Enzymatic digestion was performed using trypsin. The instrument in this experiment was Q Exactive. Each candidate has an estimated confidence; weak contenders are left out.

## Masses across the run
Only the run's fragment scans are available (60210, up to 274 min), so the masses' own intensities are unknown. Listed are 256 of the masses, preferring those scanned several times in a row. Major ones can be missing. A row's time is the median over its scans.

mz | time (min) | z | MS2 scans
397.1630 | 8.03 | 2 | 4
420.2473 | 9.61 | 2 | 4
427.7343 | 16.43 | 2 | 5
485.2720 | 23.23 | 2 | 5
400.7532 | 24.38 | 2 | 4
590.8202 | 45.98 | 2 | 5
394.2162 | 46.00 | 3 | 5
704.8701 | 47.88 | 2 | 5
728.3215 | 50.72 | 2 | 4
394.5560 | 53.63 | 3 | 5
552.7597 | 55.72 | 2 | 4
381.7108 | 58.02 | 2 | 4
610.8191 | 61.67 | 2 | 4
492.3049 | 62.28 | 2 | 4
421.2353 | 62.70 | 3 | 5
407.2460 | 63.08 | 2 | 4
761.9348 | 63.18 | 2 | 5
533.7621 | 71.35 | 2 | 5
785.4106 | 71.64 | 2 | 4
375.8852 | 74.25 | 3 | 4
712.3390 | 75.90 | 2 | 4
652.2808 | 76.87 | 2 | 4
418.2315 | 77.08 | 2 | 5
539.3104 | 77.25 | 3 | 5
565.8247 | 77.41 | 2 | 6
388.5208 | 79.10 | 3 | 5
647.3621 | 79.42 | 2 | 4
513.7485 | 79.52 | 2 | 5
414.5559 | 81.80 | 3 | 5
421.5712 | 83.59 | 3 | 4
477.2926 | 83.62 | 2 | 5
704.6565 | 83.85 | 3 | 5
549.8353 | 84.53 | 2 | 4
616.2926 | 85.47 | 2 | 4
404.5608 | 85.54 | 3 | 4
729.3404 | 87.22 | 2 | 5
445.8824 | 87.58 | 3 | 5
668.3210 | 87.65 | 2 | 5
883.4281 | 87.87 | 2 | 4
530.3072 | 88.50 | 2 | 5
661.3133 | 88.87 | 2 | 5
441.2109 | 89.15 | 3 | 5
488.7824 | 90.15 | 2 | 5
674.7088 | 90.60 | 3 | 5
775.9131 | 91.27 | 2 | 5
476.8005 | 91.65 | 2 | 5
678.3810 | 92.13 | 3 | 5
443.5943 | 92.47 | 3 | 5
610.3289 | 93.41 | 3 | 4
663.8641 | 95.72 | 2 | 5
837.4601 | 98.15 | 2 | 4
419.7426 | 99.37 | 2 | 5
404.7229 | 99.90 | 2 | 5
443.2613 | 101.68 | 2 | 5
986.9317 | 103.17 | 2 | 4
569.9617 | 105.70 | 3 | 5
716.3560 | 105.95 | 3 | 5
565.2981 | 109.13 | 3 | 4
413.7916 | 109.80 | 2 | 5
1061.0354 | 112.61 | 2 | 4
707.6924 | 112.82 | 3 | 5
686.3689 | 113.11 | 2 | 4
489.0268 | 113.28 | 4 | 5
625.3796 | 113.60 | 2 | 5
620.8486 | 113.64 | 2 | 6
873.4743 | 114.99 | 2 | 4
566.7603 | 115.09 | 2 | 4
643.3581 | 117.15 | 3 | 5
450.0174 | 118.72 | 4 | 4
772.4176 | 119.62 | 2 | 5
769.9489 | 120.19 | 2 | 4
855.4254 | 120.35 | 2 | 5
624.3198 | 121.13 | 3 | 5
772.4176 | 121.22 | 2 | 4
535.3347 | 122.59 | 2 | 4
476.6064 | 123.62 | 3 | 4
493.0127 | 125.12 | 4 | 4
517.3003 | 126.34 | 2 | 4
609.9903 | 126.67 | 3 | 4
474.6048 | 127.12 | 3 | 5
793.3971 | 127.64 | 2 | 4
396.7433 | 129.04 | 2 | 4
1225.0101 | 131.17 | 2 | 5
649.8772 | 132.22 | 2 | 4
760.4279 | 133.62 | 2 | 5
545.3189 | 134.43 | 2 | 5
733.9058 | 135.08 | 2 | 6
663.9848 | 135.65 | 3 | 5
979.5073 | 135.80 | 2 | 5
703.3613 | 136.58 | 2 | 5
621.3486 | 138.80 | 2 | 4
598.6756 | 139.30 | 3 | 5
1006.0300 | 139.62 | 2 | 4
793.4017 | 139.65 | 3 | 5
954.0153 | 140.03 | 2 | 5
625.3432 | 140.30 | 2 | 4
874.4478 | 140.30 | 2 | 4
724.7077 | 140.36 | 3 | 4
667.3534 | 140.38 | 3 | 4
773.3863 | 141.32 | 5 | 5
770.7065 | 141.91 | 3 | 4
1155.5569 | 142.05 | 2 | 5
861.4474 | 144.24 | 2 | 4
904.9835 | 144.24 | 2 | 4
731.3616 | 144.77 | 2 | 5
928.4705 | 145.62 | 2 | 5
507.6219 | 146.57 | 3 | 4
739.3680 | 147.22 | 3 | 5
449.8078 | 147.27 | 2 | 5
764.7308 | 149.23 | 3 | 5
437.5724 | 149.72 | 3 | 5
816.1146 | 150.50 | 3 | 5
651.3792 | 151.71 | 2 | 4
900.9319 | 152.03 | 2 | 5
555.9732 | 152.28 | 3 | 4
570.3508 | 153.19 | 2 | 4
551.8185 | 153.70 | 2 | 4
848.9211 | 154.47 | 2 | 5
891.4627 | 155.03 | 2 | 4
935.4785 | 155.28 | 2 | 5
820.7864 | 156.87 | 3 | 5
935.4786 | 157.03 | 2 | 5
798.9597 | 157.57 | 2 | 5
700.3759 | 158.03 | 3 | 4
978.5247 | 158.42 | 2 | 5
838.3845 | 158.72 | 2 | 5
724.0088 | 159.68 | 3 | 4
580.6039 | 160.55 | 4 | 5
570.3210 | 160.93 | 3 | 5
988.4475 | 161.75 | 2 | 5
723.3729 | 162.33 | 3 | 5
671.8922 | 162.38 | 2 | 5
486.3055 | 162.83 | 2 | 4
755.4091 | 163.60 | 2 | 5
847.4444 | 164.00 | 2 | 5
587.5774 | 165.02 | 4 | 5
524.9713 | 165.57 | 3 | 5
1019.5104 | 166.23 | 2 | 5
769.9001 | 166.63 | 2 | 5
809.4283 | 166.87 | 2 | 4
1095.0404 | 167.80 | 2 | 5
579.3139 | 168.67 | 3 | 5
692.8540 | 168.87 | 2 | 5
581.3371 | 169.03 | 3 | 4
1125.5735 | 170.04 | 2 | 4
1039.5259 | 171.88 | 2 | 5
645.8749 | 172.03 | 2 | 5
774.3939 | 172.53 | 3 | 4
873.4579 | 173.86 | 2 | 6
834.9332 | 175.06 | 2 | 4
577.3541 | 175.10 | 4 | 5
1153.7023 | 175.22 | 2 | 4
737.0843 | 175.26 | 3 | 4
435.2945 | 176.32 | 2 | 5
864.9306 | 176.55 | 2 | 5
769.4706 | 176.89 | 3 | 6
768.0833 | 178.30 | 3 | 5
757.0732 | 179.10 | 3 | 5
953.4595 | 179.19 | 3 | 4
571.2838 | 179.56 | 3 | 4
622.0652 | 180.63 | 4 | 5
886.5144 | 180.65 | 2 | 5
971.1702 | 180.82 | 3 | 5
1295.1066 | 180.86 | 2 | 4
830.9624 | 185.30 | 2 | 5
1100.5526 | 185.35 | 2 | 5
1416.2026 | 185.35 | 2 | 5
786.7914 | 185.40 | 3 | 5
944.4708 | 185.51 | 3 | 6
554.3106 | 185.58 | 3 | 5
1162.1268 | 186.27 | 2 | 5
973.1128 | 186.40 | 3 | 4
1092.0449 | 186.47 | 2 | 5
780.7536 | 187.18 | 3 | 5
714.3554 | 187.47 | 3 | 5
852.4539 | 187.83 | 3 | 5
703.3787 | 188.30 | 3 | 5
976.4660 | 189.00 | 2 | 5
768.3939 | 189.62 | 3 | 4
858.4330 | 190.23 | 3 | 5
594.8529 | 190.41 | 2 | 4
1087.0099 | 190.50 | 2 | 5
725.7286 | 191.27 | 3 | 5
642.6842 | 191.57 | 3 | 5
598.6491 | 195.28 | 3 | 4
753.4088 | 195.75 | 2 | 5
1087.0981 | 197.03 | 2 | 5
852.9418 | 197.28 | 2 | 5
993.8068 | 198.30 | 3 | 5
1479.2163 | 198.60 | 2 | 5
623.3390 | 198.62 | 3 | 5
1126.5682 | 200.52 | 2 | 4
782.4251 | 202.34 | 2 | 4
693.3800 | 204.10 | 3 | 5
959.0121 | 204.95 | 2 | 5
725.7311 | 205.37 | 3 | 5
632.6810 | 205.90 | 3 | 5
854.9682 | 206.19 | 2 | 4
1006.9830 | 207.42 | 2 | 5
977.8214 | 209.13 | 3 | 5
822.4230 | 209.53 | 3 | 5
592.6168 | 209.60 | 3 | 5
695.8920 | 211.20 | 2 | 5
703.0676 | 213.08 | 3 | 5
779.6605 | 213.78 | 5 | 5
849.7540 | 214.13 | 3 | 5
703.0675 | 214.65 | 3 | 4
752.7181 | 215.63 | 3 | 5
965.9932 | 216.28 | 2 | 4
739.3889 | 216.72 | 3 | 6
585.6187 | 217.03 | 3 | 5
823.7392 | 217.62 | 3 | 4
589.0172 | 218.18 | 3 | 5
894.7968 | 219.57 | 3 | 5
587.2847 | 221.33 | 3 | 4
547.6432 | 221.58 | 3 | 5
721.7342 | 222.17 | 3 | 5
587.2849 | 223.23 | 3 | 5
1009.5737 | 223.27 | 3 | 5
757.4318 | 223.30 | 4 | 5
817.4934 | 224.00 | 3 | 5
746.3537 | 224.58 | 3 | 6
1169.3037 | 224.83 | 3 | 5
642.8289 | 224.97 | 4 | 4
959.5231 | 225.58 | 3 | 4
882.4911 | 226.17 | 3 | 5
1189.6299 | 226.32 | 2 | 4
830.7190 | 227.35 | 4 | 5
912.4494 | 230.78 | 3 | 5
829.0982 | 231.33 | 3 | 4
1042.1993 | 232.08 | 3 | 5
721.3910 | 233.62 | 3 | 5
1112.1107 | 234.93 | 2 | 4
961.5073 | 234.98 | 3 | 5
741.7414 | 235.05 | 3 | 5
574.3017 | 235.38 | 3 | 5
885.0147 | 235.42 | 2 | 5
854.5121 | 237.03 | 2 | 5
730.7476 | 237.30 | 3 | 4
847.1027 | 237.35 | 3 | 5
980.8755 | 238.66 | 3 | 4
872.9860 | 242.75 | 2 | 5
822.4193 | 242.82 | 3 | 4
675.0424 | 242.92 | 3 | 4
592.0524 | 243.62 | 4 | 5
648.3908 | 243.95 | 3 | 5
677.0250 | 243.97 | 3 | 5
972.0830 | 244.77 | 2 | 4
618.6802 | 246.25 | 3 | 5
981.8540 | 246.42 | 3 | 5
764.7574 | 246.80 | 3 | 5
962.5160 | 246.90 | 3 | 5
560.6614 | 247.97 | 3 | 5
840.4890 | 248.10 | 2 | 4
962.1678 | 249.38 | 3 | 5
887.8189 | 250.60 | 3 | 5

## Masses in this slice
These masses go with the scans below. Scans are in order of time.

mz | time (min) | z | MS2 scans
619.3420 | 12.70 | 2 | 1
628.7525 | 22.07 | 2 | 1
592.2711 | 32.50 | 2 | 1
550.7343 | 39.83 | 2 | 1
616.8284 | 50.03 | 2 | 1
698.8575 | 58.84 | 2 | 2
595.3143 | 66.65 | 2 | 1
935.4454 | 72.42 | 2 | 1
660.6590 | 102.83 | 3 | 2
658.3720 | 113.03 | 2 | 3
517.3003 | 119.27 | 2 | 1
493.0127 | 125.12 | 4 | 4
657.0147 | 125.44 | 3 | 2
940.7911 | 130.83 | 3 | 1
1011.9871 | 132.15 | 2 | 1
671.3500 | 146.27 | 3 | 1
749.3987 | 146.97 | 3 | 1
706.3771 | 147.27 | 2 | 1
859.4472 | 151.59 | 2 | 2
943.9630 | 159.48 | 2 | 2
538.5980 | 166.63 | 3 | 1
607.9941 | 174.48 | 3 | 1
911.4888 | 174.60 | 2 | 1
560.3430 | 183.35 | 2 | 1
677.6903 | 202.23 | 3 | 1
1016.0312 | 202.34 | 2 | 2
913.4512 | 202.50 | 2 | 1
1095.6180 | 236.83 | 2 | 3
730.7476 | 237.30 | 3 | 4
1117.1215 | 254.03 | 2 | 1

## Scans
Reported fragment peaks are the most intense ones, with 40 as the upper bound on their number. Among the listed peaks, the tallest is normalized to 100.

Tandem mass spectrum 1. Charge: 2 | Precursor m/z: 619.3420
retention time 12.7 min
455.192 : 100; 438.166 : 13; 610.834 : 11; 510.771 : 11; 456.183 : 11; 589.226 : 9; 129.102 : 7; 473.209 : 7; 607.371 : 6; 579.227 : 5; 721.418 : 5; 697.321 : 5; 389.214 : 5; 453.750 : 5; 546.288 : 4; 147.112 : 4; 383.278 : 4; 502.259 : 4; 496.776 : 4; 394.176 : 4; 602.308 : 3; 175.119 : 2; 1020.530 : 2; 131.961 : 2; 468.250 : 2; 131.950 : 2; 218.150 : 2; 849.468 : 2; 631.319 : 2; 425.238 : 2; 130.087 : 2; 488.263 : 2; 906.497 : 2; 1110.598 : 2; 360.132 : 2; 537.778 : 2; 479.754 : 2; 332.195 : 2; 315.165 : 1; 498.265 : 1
Peak assignments: 147.112 = y1+ +K, 218.150 = y2+ +A, 332.195 = y3+ +N, 389.214 = y4+ +G, 631.319 = y6+ +NQ, 383.278 = b3+ +RII, 607.371 = b5+ +SH, 721.418 = b6+ +N, 849.468 = b7+ +Q, 425.238 = b7++, 906.497 = b8+ +G, 453.750 = b8++, 1020.530 = b9+ +N, 510.771 = b9++, 546.288 = b10++ +A, 129.102 = y1-H2O+, 130.087 = y1-NH3+, 315.165 = y3-NH3+, 502.259 = b9-NH3++, 537.778 = b10-NH3++, 610.834 = parent-NH3++
Peptide: RIISHNQGNAK
Probability: 99%
Alternative assignments: none in contention

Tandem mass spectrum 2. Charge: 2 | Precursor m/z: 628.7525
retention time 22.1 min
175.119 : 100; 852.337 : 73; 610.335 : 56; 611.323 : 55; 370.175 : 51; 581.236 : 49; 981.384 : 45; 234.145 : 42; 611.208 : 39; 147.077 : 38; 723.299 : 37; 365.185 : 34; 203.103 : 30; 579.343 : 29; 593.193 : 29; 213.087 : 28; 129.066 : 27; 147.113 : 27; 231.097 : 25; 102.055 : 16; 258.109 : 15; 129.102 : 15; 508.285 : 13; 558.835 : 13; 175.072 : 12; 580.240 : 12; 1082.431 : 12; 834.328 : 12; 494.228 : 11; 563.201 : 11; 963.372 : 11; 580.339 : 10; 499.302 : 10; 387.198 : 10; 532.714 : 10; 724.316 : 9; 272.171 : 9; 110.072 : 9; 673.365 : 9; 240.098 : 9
Peak assignments: 147.113 = y1+ +K, 234.145 = y2+ +S, 365.185 = y3+ +M, 494.228 = y4+ +E, 723.299 = y6+ +ND, 852.337 = y7+ +E, 981.384 = y8+ +E, 1082.431 = y9+ +T, 175.072 = b2+ +SS, 129.102 = y1-H2O+, 834.328 = y7-H2O+, 963.372 = y8-H2O+, 532.714 = y9-H2O++, 258.109 = b3-H2O+, 147.077 = a2+, 102.055 = immonium E
Peptide: SSTEENDEMSK
Probability: 99%
Alternative assignments: none in contention

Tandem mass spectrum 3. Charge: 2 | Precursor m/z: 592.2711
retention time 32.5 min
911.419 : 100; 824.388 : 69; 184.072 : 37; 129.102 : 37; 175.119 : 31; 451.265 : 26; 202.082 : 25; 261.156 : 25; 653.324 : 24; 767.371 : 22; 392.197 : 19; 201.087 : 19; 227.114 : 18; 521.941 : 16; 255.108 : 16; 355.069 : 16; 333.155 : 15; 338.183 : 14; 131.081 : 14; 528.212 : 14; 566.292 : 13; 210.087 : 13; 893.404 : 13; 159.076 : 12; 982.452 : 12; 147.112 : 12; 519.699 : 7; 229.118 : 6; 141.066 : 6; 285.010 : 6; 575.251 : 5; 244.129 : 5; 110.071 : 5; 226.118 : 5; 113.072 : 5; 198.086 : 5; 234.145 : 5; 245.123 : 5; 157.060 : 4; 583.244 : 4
Peak assignments: 175.119 = y1+ +R, 338.183 = y2+ +Y, 451.265 = y3+ +I, 566.292 = y4+ +D, 653.324 = y5+ +S, 767.371 = y6+ +N, 824.388 = y7+ +G, 911.419 = y8+ +S, 982.452 = y9+ +A, 202.082 = b3+ +GGS, 893.404 = y8-H2O+, 184.072 = b3-H2O+, 255.108 = b4-H2O+, 131.081 = SA-CO internal, 141.066 = SA-H2O internal, 159.076 = SA internal, 229.118 = DI internal
Peptide: GGSASGNSDIYR
Probability: 99%
Alternative assignments: none in contention

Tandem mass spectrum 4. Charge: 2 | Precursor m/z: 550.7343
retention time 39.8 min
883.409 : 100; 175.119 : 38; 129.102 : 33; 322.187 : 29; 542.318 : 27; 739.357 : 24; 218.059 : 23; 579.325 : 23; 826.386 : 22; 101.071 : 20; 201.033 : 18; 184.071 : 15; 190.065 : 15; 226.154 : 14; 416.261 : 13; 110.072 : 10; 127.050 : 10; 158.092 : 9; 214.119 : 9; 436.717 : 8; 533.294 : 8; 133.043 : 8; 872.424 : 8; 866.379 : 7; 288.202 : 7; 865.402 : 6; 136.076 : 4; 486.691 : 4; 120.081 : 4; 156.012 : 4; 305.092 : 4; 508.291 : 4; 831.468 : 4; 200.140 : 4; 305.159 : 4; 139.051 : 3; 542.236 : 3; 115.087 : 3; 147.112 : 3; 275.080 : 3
Peak assignments: 175.119 = y1+ +R, 288.202 = y2+ +I, 416.261 = y3+ +Q, 579.325 = y4+ +Y, 739.357 = y5+ +C(+57.02), 826.386 = y6+ +S, 883.409 = y7+ +G, 218.059 = b2+ +GC(+57.02), 275.080 = b3+ +G, 158.092 = y1-NH3+, 865.402 = y7-H2O+, 866.379 = y7-NH3+, 190.065 = a2+, 305.092 = C(+57.02)GS internal, 101.071 = immonium Q, 133.043 = immonium C(cam), 136.076 = immonium Y
Peptide: GC(+57.02)GSC(+57.02)YQIR
Probability: 99%
Alternative assignments: none in contention

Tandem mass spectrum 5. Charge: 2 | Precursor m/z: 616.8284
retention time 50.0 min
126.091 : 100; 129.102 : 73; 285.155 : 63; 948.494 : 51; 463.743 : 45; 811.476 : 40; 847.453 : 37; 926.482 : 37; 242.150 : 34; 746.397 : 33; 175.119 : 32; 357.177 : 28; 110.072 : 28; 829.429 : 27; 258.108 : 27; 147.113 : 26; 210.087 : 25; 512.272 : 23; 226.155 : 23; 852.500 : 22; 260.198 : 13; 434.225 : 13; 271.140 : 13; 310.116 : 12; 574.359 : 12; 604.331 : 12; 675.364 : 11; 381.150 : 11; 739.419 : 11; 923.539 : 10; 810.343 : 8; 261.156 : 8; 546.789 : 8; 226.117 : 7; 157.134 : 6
Peak assignments: none
Peptide: no peptide assigned

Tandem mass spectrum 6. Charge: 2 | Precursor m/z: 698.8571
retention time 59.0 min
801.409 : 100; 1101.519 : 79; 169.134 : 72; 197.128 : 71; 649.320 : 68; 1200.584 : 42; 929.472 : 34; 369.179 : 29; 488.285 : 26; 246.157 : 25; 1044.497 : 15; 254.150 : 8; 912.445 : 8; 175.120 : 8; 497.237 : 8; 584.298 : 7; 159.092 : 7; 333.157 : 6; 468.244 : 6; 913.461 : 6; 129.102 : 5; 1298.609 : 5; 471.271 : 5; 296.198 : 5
Peak assignments: 175.120 = y1+ +R, 246.157 = y2+ +A, 488.285 = y4+ +IE, 801.409 = y7+ +PTD, 929.472 = y8+ +Q, 1044.497 = y9+ +D, 1101.519 = y10+ +G, 1200.584 = y11+ +V, 649.320 = y12++ +P, 197.128 = b2+ +VP, 296.198 = b3+ +V, 468.244 = b5+ +GD, 912.445 = y8-NH3+, 169.134 = a2+, 254.150 = PVG internal, 369.179 = PVGD internal, 497.237 = PVGDQ internal
Peptide: VPVGDQPTDIEAR
Probability: 99%
Alternative assignments: none in contention

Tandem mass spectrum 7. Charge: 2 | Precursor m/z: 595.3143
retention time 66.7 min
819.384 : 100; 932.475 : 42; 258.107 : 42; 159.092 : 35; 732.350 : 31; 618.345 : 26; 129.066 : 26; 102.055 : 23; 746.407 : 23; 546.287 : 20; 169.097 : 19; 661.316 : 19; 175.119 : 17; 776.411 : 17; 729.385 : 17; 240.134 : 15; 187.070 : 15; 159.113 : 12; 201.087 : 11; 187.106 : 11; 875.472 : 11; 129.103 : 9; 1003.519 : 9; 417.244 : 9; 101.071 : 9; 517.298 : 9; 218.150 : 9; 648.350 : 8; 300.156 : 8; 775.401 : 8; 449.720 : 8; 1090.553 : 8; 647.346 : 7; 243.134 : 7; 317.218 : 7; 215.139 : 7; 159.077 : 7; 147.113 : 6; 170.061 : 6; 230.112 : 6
Peak assignments: 147.113 = y1+ +K, 218.150 = y2+ +A, 317.218 = y3+ +V, 517.298 = y5+ +AE, 618.345 = y6+ +T, 746.407 = y7+ +Q, 932.475 = y8+ +W, 1003.519 = y9+ +A, 1090.553 = y10+ +S, 187.106 = b2+ +VS, 129.103 = y1-H2O+, 729.385 = y7-NH3+, 169.097 = b2-H2O+, 240.134 = b3-H2O+, 159.113 = a2+, 300.156 = AEV internal, 101.071 = immonium Q, 102.055 = immonium E, 159.092 = immonium W
Peptide: VSAWQTAEVAK
Probability: 99%
Alternative assignments: none in contention

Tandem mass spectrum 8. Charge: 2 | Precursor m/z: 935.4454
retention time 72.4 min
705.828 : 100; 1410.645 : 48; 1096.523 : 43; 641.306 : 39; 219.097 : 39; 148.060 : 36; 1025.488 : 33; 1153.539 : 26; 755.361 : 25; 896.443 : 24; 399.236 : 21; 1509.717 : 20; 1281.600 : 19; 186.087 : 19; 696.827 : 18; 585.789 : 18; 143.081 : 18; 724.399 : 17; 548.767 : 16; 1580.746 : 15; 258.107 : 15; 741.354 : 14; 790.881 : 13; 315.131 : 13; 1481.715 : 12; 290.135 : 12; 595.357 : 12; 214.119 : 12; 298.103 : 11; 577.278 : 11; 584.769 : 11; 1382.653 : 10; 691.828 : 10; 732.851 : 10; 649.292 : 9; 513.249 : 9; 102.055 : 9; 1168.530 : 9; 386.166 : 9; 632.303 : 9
Peak assignments: 148.060 = y1+ +E, 219.097 = y2+ +A, 290.135 = y3+ +A, 399.236 = b3+ +LER, 595.357 = b5+ +PV, 724.399 = b6+ +E, 896.443 = b8+ +GD, 1025.488 = b9+ +E, 513.249 = b9++, 1096.523 = b10+ +A, 548.767 = b10++, 1153.539 = b11+ +G, 577.278 = b11++, 1281.600 = b12+ +Q, 641.306 = b12++, 1410.645 = b13+ +E, 705.828 = b13++, 1509.717 = b14+ +V, 755.361 = b14++, 1580.746 = b15+ +A, 790.881 = b15++, 632.303 = b12-H2O++, 696.827 = b13-H2O++, 1382.653 = a13+, 1481.715 = a14+, 143.081 = AA internal, 186.087 = GQ internal, 214.119 = AAA internal, 258.107 = QE internal, 315.131 = GQE internal, 386.166 = EAGQ internal, 102.055 = immonium E
Peptide: LERPVEGDEAGQEVAAAE
Probability: 99%
Alternative assignments: none in contention

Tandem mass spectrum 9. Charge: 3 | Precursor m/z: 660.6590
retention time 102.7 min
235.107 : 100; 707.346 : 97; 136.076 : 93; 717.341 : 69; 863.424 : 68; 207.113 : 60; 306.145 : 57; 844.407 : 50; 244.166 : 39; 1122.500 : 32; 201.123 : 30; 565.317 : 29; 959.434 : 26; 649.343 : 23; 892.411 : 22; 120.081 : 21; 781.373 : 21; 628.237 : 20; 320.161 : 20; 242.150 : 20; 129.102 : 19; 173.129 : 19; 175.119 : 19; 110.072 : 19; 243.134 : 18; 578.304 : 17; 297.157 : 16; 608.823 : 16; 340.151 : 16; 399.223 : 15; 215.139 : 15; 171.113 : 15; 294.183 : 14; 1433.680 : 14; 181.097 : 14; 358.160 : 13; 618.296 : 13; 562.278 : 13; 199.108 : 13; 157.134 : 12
Peak assignments: 175.119 = y1+ +R, 707.346 = y7+, 844.407 = y8+ +H, 959.434 = y9+ +D, 1122.500 = y10+ +Y, 618.296 = y11++ +L, 1433.680 = y13+ +PT, 717.341 = y13++, 781.373 = y15++ +GA, 235.107 = b2+ +YA, 306.145 = b3+ +A, 207.113 = a2+, 171.113 = LG internal, 181.097 = PT-H2O internal, 199.108 = PT internal, 215.139 = TL internal, 242.150 = ALG internal, 110.072 = immonium H, 136.076 = immonium Y
Peptide: YAALGAPTLYDHPGSAYGR
Probability: 99%
Alternative assignments: none in contention

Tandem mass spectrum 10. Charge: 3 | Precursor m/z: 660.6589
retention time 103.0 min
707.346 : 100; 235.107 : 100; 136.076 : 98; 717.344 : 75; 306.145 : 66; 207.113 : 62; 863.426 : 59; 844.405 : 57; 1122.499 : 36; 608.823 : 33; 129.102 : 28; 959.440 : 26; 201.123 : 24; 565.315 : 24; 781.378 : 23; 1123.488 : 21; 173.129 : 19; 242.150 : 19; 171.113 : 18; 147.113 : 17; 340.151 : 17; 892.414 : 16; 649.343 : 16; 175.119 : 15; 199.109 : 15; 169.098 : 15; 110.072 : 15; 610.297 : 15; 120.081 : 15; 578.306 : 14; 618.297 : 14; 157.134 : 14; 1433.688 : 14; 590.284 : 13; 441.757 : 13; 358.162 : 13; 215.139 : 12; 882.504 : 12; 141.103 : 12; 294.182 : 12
The same precursor as scan 9 and at about the same time. The peaks in common include that scan's y7+, y8+, y9+, y10+, y11++, y13+, y13++ and y15++.
Peak assignments: 175.119 = y1+ +R, 610.297 = y6+, 707.346 = y7+ +P, 844.405 = y8+ +H, 959.440 = y9+ +D, 1122.499 = y10+ +Y, 618.297 = y11++ +L, 1433.688 = y13+ +PT, 717.344 = y13++, 781.378 = y15++ +GA, 235.107 = b2+ +YA, 306.145 = b3+ +A, 207.113 = a2+, 141.103 = AP-CO internal, 169.098 = AP internal, 171.113 = LG internal, 199.109 = PT internal, 215.139 = TL internal, 242.150 = ALG internal, 590.284 = PTLYD internal, 110.072 = immonium H, 136.076 = immonium Y
Peptide: YAALGAPTLYDHPGSAYGR
Probability: 99%
Alternative assignments: none in contention

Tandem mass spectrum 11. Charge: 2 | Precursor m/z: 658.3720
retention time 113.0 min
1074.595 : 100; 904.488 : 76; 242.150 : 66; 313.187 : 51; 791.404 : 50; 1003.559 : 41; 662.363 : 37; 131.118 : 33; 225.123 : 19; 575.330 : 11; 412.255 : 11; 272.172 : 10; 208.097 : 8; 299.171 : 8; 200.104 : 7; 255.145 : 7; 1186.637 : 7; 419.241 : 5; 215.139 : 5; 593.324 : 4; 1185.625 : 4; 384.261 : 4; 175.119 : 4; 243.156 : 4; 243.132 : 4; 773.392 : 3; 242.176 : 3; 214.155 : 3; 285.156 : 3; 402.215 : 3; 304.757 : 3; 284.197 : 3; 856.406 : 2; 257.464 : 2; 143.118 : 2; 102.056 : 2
Peak assignments: 175.119 = y1+ +R, 272.172 = y2+ +P, 419.241 = y3+ +F, 575.330 = y5+ +GV, 662.363 = y6+ +S, 791.404 = y7+ +E, 904.488 = y8+ +I, 1003.559 = y9+ +V, 1074.595 = y10+ +A, 242.150 = b2+ +IQ, 313.187 = b3+ +A, 412.255 = b4+ +V, 255.145 = y2-NH3+, 402.215 = y3-NH3+, 773.392 = y7-H2O+, 1185.625 = y11-NH3+, 225.123 = b2-NH3+, 214.155 = a2+, 384.261 = a4+, 200.104 = QA internal, 215.139 = IE-CO internal, 243.132 = IE internal, 284.197 = AVI internal, 299.171 = QAV internal, 102.056 = immonium E
Peptide: IQAVIESGVFPR
Probability: 99%
Alternative assignments: none in contention

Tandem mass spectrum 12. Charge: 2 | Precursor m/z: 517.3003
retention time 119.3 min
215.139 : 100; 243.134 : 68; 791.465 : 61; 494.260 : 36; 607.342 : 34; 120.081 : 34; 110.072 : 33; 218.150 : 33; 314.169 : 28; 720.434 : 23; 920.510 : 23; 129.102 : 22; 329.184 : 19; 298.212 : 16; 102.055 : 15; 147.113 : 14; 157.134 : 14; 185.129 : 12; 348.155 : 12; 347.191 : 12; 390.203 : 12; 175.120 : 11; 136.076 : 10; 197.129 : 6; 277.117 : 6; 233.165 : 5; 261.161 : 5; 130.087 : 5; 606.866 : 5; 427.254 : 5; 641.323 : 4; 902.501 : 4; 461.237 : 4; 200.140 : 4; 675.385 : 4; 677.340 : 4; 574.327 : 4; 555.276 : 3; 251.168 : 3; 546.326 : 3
Peak assignments: 147.113 = y1+ +K, 218.150 = y2+ +A, 347.191 = y3+ +E, 494.260 = y4+ +F, 607.342 = y5+ +L, 720.434 = y6+ +L, 791.465 = y7+ +A, 920.510 = y8+ +E, 243.134 = b2+ +LE, 314.169 = b3+ +A, 427.254 = b4+ +L, 129.102 = y1-H2O+, 130.087 = y1-NH3+, 200.140 = y2-H2O+, 329.184 = y3-H2O+, 902.501 = y8-H2O+, 215.139 = a2+, 157.134 = AL-CO internal, 185.129 = AL internal, 233.165 = LF-CO internal, 261.161 = LF internal, 277.117 = FE internal, 298.212 = ALL internal, 348.155 = FEA internal, 390.203 = LFE internal, 461.237 = LFEA internal, 102.055 = immonium E, 120.081 = immonium F
Peptide: LEALLFEAK
Probability: 99%
Alternative assignments: none in contention

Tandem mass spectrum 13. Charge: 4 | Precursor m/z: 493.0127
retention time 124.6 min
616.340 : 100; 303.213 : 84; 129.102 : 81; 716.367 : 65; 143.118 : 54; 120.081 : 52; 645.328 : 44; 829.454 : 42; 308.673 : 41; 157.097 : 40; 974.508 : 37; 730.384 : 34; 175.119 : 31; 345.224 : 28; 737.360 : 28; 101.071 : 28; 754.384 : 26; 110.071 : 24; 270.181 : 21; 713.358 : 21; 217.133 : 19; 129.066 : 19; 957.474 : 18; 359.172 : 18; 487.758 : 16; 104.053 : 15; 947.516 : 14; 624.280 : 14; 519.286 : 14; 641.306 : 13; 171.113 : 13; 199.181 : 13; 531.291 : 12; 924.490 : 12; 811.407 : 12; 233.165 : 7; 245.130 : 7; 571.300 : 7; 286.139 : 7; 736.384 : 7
Peak assignments: 175.119 = y1+ +R, 303.213 = y2+ +K, 519.286 = y4+ +TD, 616.340 = y5+ +P, 308.673 = y5++, 730.384 = y6+ +N, 974.508 = y8+ +PF, 487.758 = y8++, 129.066 = b2+ +AG, 713.358 = y6-NH3+, 957.474 = y8-NH3+, 101.071 = a2+, 143.118 = GI-CO internal, 171.113 = GI internal, 217.133 = PF-CO internal, 245.130 = PF internal, 359.172 = PFN internal, 110.071 = immonium H, 120.081 = immonium F
Peptide: AGIQEVHFLPFNPTDKR
Probability: 90%
Alternative assignments: none in contention

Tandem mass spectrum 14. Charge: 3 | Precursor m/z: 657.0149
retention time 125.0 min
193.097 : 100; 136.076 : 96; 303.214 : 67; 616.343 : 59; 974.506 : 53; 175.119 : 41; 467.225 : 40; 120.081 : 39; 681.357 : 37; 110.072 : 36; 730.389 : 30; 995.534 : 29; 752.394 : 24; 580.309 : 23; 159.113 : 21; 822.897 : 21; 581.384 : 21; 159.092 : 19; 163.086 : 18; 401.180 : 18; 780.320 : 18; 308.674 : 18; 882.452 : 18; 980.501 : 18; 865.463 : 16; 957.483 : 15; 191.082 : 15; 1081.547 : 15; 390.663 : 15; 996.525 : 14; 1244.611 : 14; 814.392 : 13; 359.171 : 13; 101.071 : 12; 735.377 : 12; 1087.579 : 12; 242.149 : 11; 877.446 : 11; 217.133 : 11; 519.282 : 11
Same neutral mass as scan 13, in a different charge state and at about the same time. Recurring here: scan 13's y1+, y2+, y4+, y5+, y5++, y6+ and y8+.
Peak assignments: 175.119 = y1+ +R, 303.214 = y2+ +K, 519.282 = y4+ +TD, 616.343 = y5+ +P, 308.674 = y5++, 730.389 = y6+ +N, 877.446 = y7+ +F, 974.506 = y8+ +P, 1087.579 = y9+ +L, 242.149 = b3+ +AGI, 735.377 = b7+, 882.452 = b8+ +F, 995.534 = b9+ +L, 957.483 = y8-NH3+, 580.309 = b6-H2O+, 101.071 = a2+, 359.171 = PFN internal, 110.072 = immonium H, 120.081 = immonium F
Peptide: AGIQEVHFLPFNPTDKR
Probability: 99%
Alternative assignments: none in contention

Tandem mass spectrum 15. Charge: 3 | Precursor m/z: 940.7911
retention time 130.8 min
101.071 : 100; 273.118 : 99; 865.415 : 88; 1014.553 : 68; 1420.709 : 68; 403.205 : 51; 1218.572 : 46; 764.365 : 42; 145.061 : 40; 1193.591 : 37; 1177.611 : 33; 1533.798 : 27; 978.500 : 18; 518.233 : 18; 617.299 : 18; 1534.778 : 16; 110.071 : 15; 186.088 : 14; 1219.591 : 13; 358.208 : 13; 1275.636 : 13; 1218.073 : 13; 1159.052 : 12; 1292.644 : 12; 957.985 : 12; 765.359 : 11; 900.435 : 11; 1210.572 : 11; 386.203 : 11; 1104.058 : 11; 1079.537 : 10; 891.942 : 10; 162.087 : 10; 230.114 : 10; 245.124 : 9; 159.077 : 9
Peak assignments: 403.205 = y3+ +NNR, 518.233 = y4+ +D, 617.299 = y5+ +V, 764.365 = y6+ +F, 865.415 = y7+ +T, 978.500 = y8+ +I, 1079.537 = y9+ +T, 1193.591 = y10+ +N, 1292.644 = y11+ +V, 1420.709 = y13+ +GA, 1533.798 = y14+ +L, 1218.073 = y21++, 145.061 = b2+ +SG, 273.118 = b3+ +Q, 386.203 = b4+ +I, 1275.636 = y11-NH3+, 1159.052 = y20-NH3++, 245.124 = a3+, 358.208 = a4+, 186.088 = GQ internal, 230.114 = TQ internal, 101.071 = immonium Q, 110.071 = immonium H
Peptide: SGQITQEYDQHLGAVNTITFVDNNR
Probability: 99%
Alternative assignments: none in contention

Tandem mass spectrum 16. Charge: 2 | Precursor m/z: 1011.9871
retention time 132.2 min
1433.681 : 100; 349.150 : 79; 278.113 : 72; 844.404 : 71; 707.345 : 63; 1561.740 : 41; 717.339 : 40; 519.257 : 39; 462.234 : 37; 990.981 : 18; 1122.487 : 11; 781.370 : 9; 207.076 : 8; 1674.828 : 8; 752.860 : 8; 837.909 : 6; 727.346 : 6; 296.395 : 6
Compared with scan 9, this peptide measures about 43.00 Da heavier. The peaks in common include that scan's y7+, y8+, y10+, y13+, y13++ and y15++. Shifted by that mass: that scan's b2+ to 278.113, b3+ to 349.150.
Peak assignments: 707.345 = y7+, 844.404 = y8+ +H, 1122.487 = y10+ +YD, 1433.681 = y13+ +PTL, 717.339 = y13++, 752.860 = y14++ +A, 1561.740 = y15+ +G, 781.370 = y15++, 1674.828 = y16+ +L, 837.909 = y16++, 207.076 = b1+ +(+43.01)-Y, 278.113 = b2+ +A, 349.150 = b3+ +A, 462.234 = b4+ +L, 519.257 = b5+ +G
Peptide: (+43.01)-YAALGAPTLYDHPGSAYGR
Probability: 90%
Alternative assignments: none in contention

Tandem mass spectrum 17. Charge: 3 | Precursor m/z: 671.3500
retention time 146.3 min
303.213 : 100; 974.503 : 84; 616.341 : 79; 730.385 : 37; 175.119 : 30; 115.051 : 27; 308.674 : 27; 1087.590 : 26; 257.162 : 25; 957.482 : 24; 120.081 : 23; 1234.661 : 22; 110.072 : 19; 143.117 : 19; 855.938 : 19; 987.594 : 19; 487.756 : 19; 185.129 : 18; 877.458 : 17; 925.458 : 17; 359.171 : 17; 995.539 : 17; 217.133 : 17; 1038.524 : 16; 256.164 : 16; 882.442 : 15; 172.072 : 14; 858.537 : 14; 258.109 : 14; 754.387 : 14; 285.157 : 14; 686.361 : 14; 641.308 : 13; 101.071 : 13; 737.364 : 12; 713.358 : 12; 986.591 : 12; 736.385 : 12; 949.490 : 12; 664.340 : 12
Compared with scan 14, this peptide measures about 43.01 Da heavier. The peaks in common include that scan's y1+, y2+, y5+, y5++, y6+, y7+, y8+ and y9+. Shifted by that mass: scan 14's b3+ to 285.157, b8+ to 925.458, b9+ to 1038.524.
Peak assignments: 175.119 = y1+ +R, 303.213 = y2+ +K, 616.341 = y5+ +PTD, 308.674 = y5++, 730.385 = y6+ +N, 877.458 = y7+ +F, 974.503 = y8+ +P, 487.756 = y8++, 1087.590 = y9+ +L, 1234.661 = y10+ +F, 686.361 = y11++ +H, 949.490 = y16++, 115.051 = b1+ +(+43.01)-A, 172.072 = b2+ +G, 285.157 = b3+ +I, 925.458 = b8+, 1038.524 = b9+ +L, 713.358 = y6-NH3+, 957.482 = y8-NH3+, 855.938 = y14-NH3++, 257.162 = a3+, 258.109 = QE internal, 359.171 = PFN internal, 101.071 = immonium Q, 110.072 = immonium H, 120.081 = immonium F
Peptide: (+43.01)-AGIQEVHFLPFNPTDKR
Probability: 90%
Alternative assignments: none in contention

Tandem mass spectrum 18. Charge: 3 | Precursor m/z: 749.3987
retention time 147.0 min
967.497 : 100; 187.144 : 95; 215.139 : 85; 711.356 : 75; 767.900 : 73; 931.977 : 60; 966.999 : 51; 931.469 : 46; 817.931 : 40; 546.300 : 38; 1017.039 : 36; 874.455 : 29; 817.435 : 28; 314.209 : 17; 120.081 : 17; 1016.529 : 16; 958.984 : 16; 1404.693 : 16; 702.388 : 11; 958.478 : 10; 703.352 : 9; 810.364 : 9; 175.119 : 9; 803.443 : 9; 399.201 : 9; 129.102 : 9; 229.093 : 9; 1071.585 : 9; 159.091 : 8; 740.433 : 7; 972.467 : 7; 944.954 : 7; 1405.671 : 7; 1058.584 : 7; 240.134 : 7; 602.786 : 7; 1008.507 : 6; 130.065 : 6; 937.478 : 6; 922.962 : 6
Peak assignments: 175.119 = y1+ +R, 399.201 = y6++, 711.356 = y11++, 767.900 = y12++ +I, 817.435 = y13++ +V, 874.455 = y14++ +N, 931.469 = y15++ +N, 966.999 = y16++ +A, 1016.529 = y17++ +V, 215.139 = b2+ +TL, 314.209 = b3+ +V, 1404.693 = y11-NH3+, 922.962 = y15-NH3++, 958.478 = y16-NH3++, 187.144 = a2+, 229.093 = NN internal, 120.081 = immonium F, 159.091 = immonium W, 817.931 = y13++ 13C, 931.977 = y15++ 13C, 958.984 = y16-NH3++ 13C, 967.497 = y16++ 13C, 1017.039 = y17++ 13C
Peptide: TLVANNVIPANWRPNTFYR
Probability: 99%
Alternative assignments: none in contention

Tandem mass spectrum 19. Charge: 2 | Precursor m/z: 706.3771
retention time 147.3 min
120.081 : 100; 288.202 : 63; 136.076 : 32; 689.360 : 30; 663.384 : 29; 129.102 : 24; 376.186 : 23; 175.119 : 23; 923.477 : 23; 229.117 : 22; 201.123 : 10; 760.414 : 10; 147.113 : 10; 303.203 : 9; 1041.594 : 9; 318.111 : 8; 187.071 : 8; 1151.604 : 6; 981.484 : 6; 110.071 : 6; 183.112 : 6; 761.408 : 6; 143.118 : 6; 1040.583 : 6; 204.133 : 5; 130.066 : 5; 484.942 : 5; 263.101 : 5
Peak assignments: 147.113 = y1+ +K, 204.133 = y2+ +G, 303.203 = y3+ +V, 760.414 = y8+, 923.477 = y9+ +Y, 229.117 = b2+ +LD, 376.186 = b3+ +F, 129.102 = y1-H2O+, 201.123 = a2+, 263.101 = DF internal, 120.081 = immonium F, 136.076 = immonium Y
Peptide: LDFLYESGLAVGK
Probability: 98%
Alternative assignments: none in contention

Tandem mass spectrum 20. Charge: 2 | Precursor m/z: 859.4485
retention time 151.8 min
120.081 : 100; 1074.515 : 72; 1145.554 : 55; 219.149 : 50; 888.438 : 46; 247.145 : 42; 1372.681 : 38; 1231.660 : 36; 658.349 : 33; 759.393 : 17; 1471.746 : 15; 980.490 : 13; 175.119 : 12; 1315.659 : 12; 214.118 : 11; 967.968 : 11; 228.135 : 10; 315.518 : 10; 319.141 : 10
Peak assignments: 175.119 = y1+ +R, 658.349 = y6+, 759.393 = y7+ +T, 888.438 = y8+ +E, 1074.515 = y9+ +W, 1145.554 = y10+ +A, 1315.659 = y12+ +GL, 1372.681 = y13+ +G, 1471.746 = y14+ +V, 247.145 = b2+ +VF, 219.149 = a2+, 214.118 = VGG internal, 228.135 = GGL internal, 120.081 = immonium F
Peptide: VFVGGLAWETPSEGLR
Probability: 99%
Alternative assignments: none in contention

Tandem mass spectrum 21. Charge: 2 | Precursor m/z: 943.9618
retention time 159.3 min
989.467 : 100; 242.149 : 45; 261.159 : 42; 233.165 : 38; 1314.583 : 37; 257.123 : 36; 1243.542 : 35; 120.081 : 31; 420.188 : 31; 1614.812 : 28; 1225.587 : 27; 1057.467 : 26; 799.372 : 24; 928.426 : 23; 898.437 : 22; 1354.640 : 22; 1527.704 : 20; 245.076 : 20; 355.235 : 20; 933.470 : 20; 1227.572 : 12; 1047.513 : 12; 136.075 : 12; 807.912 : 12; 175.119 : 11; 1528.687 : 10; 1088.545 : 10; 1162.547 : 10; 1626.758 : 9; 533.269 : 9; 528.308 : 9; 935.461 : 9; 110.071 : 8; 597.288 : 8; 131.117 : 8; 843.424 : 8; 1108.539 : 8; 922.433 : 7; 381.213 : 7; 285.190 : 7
Peak assignments: 381.213 = y3+ +FSK, 597.288 = y5+ +ES, 928.426 = y8+ +TTE, 1057.467 = y9+ +E, 1243.542 = y10+ +W, 1314.583 = y11+ +A, 1527.704 = y14+ +GGV, 1626.758 = y15+ +V, 261.159 = b2+ +IF, 233.165 = a2+, 120.081 = immonium F
Peptide: IFVGGVAWETTEESFSK
Probability: 99%
Alternative assignments: none in contention

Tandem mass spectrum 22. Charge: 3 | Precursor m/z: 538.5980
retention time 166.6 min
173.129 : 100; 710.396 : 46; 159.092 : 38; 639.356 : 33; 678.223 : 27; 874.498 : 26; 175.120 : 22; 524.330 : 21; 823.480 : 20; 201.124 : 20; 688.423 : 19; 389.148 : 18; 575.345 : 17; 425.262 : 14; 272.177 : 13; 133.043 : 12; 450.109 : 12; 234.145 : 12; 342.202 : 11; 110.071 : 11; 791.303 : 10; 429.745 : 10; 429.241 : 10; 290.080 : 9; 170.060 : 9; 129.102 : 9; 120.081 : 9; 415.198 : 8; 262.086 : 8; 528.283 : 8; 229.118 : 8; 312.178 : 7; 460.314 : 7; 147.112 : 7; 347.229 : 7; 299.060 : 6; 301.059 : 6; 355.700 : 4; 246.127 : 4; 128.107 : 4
Peak assignments: none
Peptide: none found

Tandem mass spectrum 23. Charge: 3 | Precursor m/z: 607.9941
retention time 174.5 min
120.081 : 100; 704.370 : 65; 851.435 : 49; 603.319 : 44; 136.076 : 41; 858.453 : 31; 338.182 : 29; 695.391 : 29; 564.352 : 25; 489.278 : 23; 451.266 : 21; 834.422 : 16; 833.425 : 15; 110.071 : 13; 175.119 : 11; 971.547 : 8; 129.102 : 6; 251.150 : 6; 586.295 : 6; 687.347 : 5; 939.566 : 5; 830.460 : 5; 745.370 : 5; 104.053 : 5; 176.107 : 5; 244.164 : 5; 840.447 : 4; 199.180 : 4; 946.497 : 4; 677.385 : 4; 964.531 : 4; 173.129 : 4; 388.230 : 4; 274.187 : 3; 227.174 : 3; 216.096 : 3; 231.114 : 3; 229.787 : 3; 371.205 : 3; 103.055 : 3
Peak assignments: 175.119 = y1+ +R, 274.187 = y2+ +V, 388.230 = y3+ +N, 489.278 = y4+ +T, 603.319 = y5+ +N, 704.370 = y6+ +T, 851.435 = y7+ +F, 338.182 = b3+ +TVH, 451.266 = b4+ +L, 564.352 = b5+ +L, 695.391 = b6+ +M, 858.453 = b7+ +Y, 971.547 = b8+ +L, 371.205 = y3-NH3+, 586.295 = y5-NH3+, 687.347 = y6-NH3+, 833.425 = y7-H2O+, 677.385 = b6-H2O+, 840.447 = b7-H2O+, 173.129 = a2+, 830.460 = a7+, 199.180 = LL-CO internal, 216.096 = TN internal, 227.174 = LL internal, 251.150 = HL internal, 104.053 = immonium M, 110.071 = immonium H, 120.081 = immonium F, 136.076 = immonium Y, 834.422 = y7-H2O+ 13C
Peptide: TVHLLMYLFTNTNVR
Probability: 99%
Alternative assignments: none in contention

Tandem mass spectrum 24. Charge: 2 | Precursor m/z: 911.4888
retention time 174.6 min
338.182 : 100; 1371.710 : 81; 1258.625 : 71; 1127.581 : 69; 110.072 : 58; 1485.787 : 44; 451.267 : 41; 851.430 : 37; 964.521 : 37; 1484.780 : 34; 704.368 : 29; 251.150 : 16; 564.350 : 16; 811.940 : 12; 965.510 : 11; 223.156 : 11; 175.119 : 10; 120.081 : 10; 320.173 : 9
The same neutral mass as scan 23, at another charge and at about the same time. Shared peaks include that scan's b3+, b4+, b5+, y1+, y6+ and y7+.
Peak assignments: 175.119 = y1+ +R, 704.368 = y6+, 851.430 = y7+ +F, 964.521 = y8+ +L, 1127.581 = y9+ +Y, 1258.625 = y10+ +M, 1371.710 = y11+ +L, 1484.780 = y12+ +L, 338.182 = b3+ +TVH, 451.267 = b4+ +L, 564.350 = b5+ +L, 320.173 = b3-H2O+, 223.156 = HL-CO internal, 251.150 = HL internal, 110.072 = immonium H, 120.081 = immonium F, 1485.787 = y12+ 13C
Peptide: TVHLLMYLFTNTNVR
Probability: 99%
Alternative assignments: none in contention

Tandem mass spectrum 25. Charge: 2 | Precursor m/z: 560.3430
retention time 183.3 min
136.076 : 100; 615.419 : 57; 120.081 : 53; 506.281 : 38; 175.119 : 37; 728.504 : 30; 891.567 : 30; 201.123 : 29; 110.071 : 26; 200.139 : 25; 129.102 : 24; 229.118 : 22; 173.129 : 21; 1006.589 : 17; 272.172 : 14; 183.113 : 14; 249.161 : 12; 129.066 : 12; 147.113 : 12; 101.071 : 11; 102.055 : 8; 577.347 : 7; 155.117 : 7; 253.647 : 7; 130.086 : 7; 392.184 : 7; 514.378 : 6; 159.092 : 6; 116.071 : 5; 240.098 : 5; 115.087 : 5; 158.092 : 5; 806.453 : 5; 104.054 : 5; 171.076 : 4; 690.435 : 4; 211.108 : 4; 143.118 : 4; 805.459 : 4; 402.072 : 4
Peak assignments: 175.119 = y1+ +R, 514.378 = y4+ +LLL, 615.419 = y5+ +T, 728.504 = y6+ +L, 891.567 = y7+ +Y, 1006.589 = y8+ +D, 229.118 = b2+ +LD, 392.184 = b3+ +Y, 158.092 = y1-NH3+, 211.108 = b2-H2O+, 201.123 = a2+, 136.076 = immonium Y
Peptide: LDYLTLLLR
Probability: 99%
Alternative assignments: none in contention

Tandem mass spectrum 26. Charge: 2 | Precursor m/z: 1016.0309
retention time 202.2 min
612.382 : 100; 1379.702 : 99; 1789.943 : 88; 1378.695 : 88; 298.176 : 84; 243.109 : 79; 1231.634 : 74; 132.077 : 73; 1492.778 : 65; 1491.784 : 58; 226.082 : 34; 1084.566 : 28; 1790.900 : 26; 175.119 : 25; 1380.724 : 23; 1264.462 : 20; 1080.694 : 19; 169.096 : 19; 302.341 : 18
Peak assignments: 175.119 = y1+ +R, 612.382 = y6+, 1084.566 = y10+, 1231.634 = y11+ +F, 1378.695 = y12+ +F, 1491.784 = y13+ +I, 243.109 = b2+ +NQ, 226.082 = b2-NH3+, 169.096 = AP internal, 298.176 = PSI internal, 1379.702 = y12+ 13C, 1492.778 = y13+ 13C
Peptide: NQPSIIFFDEIDGLAPVR
Probability: 90%
Alternative assignments: none in contention

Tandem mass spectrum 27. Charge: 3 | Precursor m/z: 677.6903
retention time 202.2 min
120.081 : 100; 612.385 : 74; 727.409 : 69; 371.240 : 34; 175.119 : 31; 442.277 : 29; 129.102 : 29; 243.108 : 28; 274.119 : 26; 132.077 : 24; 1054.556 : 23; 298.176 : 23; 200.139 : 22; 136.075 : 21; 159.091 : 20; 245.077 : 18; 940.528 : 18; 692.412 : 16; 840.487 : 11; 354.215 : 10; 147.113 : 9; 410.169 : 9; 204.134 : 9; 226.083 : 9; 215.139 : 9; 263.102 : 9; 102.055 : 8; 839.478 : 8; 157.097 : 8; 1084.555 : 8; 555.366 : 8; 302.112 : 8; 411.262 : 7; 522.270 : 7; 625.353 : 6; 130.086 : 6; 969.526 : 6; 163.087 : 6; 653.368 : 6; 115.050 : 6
The same neutral mass as scan 26, in a different charge state and at about the same time. Recurring here: that scan's b2+, y1+, y6+ and y10+.
Peak assignments: 175.119 = y1+ +R, 371.240 = y3+ +PV, 442.277 = y4+ +A, 555.366 = y5+ +L, 612.385 = y6+ +G, 727.409 = y7+ +D, 840.487 = y8+ +I, 969.526 = y9+ +E, 1084.555 = y10+ +D, 243.108 = b2+ +NQ, 653.368 = b6+, 354.215 = y3-NH3+, 298.176 = y6-NH3++, 226.083 = b2-NH3+, 410.169 = b4-NH3+, 522.270 = b5-H2O+, 245.077 = DE internal, 263.102 = FD internal, 411.262 = PSII internal, 102.055 = immonium E, 120.081 = immonium F
Peptide: NQPSIIFFDEIDGLAPVR
Probability: 99%
Alternative assignments: none in contention

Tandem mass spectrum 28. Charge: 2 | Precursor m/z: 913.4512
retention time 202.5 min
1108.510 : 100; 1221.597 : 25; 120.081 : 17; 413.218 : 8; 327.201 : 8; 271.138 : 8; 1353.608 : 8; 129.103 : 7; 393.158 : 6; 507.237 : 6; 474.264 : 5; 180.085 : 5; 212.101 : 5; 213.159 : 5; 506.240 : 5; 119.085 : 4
Peak assignments: 507.237 = y4+, 506.240 = y8++, 1108.510 = y9+ +P, 1221.597 = y10+ +L, 213.159 = b2+ +VL, 327.201 = b3+ +N, 474.264 = b4+ +F, 393.158 = NFM internal, 120.081 = immonium F
Peptide: VLNFMLPEFLDC(+57.02)TAR
Probability: 99%
Alternative assignments: none in contention

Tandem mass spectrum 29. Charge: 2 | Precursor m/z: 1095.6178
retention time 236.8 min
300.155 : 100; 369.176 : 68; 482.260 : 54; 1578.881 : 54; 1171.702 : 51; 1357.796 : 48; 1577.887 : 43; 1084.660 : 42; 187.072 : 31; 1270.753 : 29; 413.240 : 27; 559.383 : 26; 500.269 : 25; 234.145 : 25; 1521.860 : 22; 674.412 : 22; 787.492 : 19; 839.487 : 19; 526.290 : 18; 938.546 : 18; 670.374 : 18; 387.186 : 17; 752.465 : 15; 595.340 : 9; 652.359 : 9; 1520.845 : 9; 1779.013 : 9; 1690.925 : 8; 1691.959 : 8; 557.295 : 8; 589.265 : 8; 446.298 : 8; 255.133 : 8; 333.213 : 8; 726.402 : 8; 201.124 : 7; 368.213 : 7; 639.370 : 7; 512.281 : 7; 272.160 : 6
Peak assignments: 234.145 = y2+ +SK, 333.213 = y3+ +V, 446.298 = y4+ +L, 559.383 = y5+ +L, 674.412 = y6+ +D, 787.492 = y7+ +L, 1084.660 = y10+ +PTV, 1171.702 = y11+ +S, 1270.753 = y12+ +V, 1357.796 = y13+ +S, 1520.845 = y14+ +Y, 1577.887 = y15+ +G, 187.072 = b2+ +DA, 300.155 = b3+ +L, 413.240 = b4+ +L, 500.269 = b5+ +S, 670.374 = b7+ +LG, 482.260 = b5-H2O+, 595.340 = b6-H2O+, 272.160 = a3+, 201.124 = LS internal, 526.290 = PTVLD internal, 639.370 = PTVLDL internal, 1578.881 = y15+ 13C
Peptide: DALLSLGYSVSPTVLDLLVSK
Probability: 99%
Alternative assignments: none in contention

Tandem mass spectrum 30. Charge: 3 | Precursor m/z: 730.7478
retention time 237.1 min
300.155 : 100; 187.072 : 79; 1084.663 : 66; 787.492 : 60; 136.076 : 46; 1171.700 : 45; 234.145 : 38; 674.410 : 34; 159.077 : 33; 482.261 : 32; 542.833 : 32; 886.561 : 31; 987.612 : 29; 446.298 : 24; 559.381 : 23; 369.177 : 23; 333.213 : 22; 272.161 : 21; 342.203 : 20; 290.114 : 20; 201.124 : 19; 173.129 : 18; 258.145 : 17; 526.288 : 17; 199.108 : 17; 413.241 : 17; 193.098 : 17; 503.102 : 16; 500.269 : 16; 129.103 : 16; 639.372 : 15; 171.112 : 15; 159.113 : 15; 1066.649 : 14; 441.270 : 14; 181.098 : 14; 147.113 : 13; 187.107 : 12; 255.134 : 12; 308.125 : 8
The same neutral mass as scan 29, at another charge and at about the same time. The peaks in common include scan 29's y2+, y3+, y4+, y5+, y6+, y7+, y10+ and y11+.
Peak assignments: 147.113 = y1+ +K, 234.145 = y2+ +S, 333.213 = y3+ +V, 446.298 = y4+ +L, 559.381 = y5+ +L, 674.410 = y6+ +D, 787.492 = y7+ +L, 886.561 = y8+ +V, 987.612 = y9+ +T, 1084.663 = y10+ +P, 542.833 = y10++, 1171.700 = y11+ +S, 187.072 = b2+ +DA, 300.155 = b3+ +L, 413.241 = b4+ +L, 500.269 = b5+ +S, 129.103 = y1-H2O+, 1066.649 = y10-H2O+, 482.261 = b5-H2O+, 159.077 = a2+, 272.161 = a3+, 159.113 = SV-CO internal, 171.112 = LG internal, 173.129 = LS-CO internal, 181.098 = PT-H2O internal, 187.107 = SV internal, 199.108 = PT internal, 201.124 = LS internal, 258.145 = SLG internal, 290.114 = GYS-H2O internal, 308.125 = GYS internal, 342.203 = LDL internal, 441.270 = VLDL internal, 526.288 = PTVLD internal, 639.372 = PTVLDL internal, 136.076 = immonium Y
Peptide: DALLSLGYSVSPTVLDLLVSK
Probability: 99%
Alternative assignments: none in contention

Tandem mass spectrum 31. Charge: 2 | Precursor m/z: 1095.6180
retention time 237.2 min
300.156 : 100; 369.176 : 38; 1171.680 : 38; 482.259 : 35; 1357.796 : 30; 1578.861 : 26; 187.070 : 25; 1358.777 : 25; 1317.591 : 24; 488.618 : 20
Same neutral mass as scan 30, in a different charge state and at about the same time. The peaks in common include scan 30's b2+, b3+ and y11+.
Peak assignments: 1171.680 = y11+, 1357.796 = y13+ +SV, 187.070 = b2+ +DA, 300.156 = b3+ +L, 482.259 = b5-H2O+
Peptide: DALLSLGYSVSPTVLDLLVSK
Probability: 60%
Alternative assignments: none in contention

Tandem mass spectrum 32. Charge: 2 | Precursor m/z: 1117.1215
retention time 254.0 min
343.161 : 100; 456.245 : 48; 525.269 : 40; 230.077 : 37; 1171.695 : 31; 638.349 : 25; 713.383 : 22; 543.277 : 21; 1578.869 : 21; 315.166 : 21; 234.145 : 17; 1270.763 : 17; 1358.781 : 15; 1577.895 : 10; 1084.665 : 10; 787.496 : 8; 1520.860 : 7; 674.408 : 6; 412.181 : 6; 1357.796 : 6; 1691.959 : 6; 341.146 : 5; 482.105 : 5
Compared with scan 30, the neutral mass is about 43.01 Da heavier. Recurring here: scan 30's y2+, y6+, y7+, y10+ and y11+. Shifted by that mass: that scan's b2+ to 230.077, b3+ to 343.161, b4+ to 456.245, b5+ to 543.277.
Peak assignments: 234.145 = y2+ +SK, 674.408 = y6+, 787.496 = y7+ +L, 1084.665 = y10+ +PTV, 1171.695 = y11+ +S, 1270.763 = y12+ +V, 1357.796 = y13+ +S, 1520.860 = y14+ +Y, 230.077 = b2+ +(+43.01)-DA, 343.161 = b3+ +L, 456.245 = b4+ +L, 543.277 = b5+ +S, 713.383 = b7+ +LG, 525.269 = b5-H2O+, 638.349 = b6-H2O+, 315.166 = a3+
Peptide: (+43.01)-DALLSLGYSVSPTVLDLLVSK
Probability: 90%
Alternative assignments: none in contention

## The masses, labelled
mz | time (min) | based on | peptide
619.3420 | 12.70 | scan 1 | RIISHNQGNAK
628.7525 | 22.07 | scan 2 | SSTEENDEMSK
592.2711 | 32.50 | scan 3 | GGSASGNSDIYR
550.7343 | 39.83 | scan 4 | GC(+57.02)GSC(+57.02)YQIR
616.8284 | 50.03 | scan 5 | unknown
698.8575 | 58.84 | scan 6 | VPVGDQPTDIEAR
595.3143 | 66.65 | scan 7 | VSAWQTAEVAK
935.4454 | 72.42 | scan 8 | LERPVEGDEAGQEVAAAE
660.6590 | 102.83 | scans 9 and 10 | YAALGAPTLYDHPGSAYGR
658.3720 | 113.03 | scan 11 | IQAVIESGVFPR
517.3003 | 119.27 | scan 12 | LEALLFEAK
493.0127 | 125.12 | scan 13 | AGIQEVHFLPFNPTDKR
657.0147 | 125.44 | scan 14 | AGIQEVHFLPFNPTDKR
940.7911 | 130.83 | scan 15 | SGQITQEYDQHLGAVNTITFVDNNR
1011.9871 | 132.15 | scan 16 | (+43.01)-YAALGAPTLYDHPGSAYGR
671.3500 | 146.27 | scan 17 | (+43.01)-AGIQEVHFLPFNPTDKR
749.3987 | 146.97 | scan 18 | TLVANNVIPANWRPNTFYR
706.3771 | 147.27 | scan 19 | LDFLYESGLAVGK
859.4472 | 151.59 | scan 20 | VFVGGLAWETPSEGLR
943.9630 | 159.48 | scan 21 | IFVGGVAWETTEESFSK
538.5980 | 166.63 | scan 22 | unknown
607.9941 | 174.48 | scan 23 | TVHLLMYLFTNTNVR
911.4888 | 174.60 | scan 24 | TVHLLMYLFTNTNVR
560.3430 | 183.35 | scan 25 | LDYLTLLLR
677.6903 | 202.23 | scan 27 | NQPSIIFFDEIDGLAPVR
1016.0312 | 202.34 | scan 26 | NQPSIIFFDEIDGLAPVR
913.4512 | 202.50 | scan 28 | VLNFMLPEFLDC(+57.02)TAR
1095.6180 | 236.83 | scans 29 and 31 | DALLSLGYSVSPTVLDLLVSK
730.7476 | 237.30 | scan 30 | DALLSLGYSVSPTVLDLLVSK
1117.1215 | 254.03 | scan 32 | (+43.01)-DALLSLGYSVSPTVLDLLVSK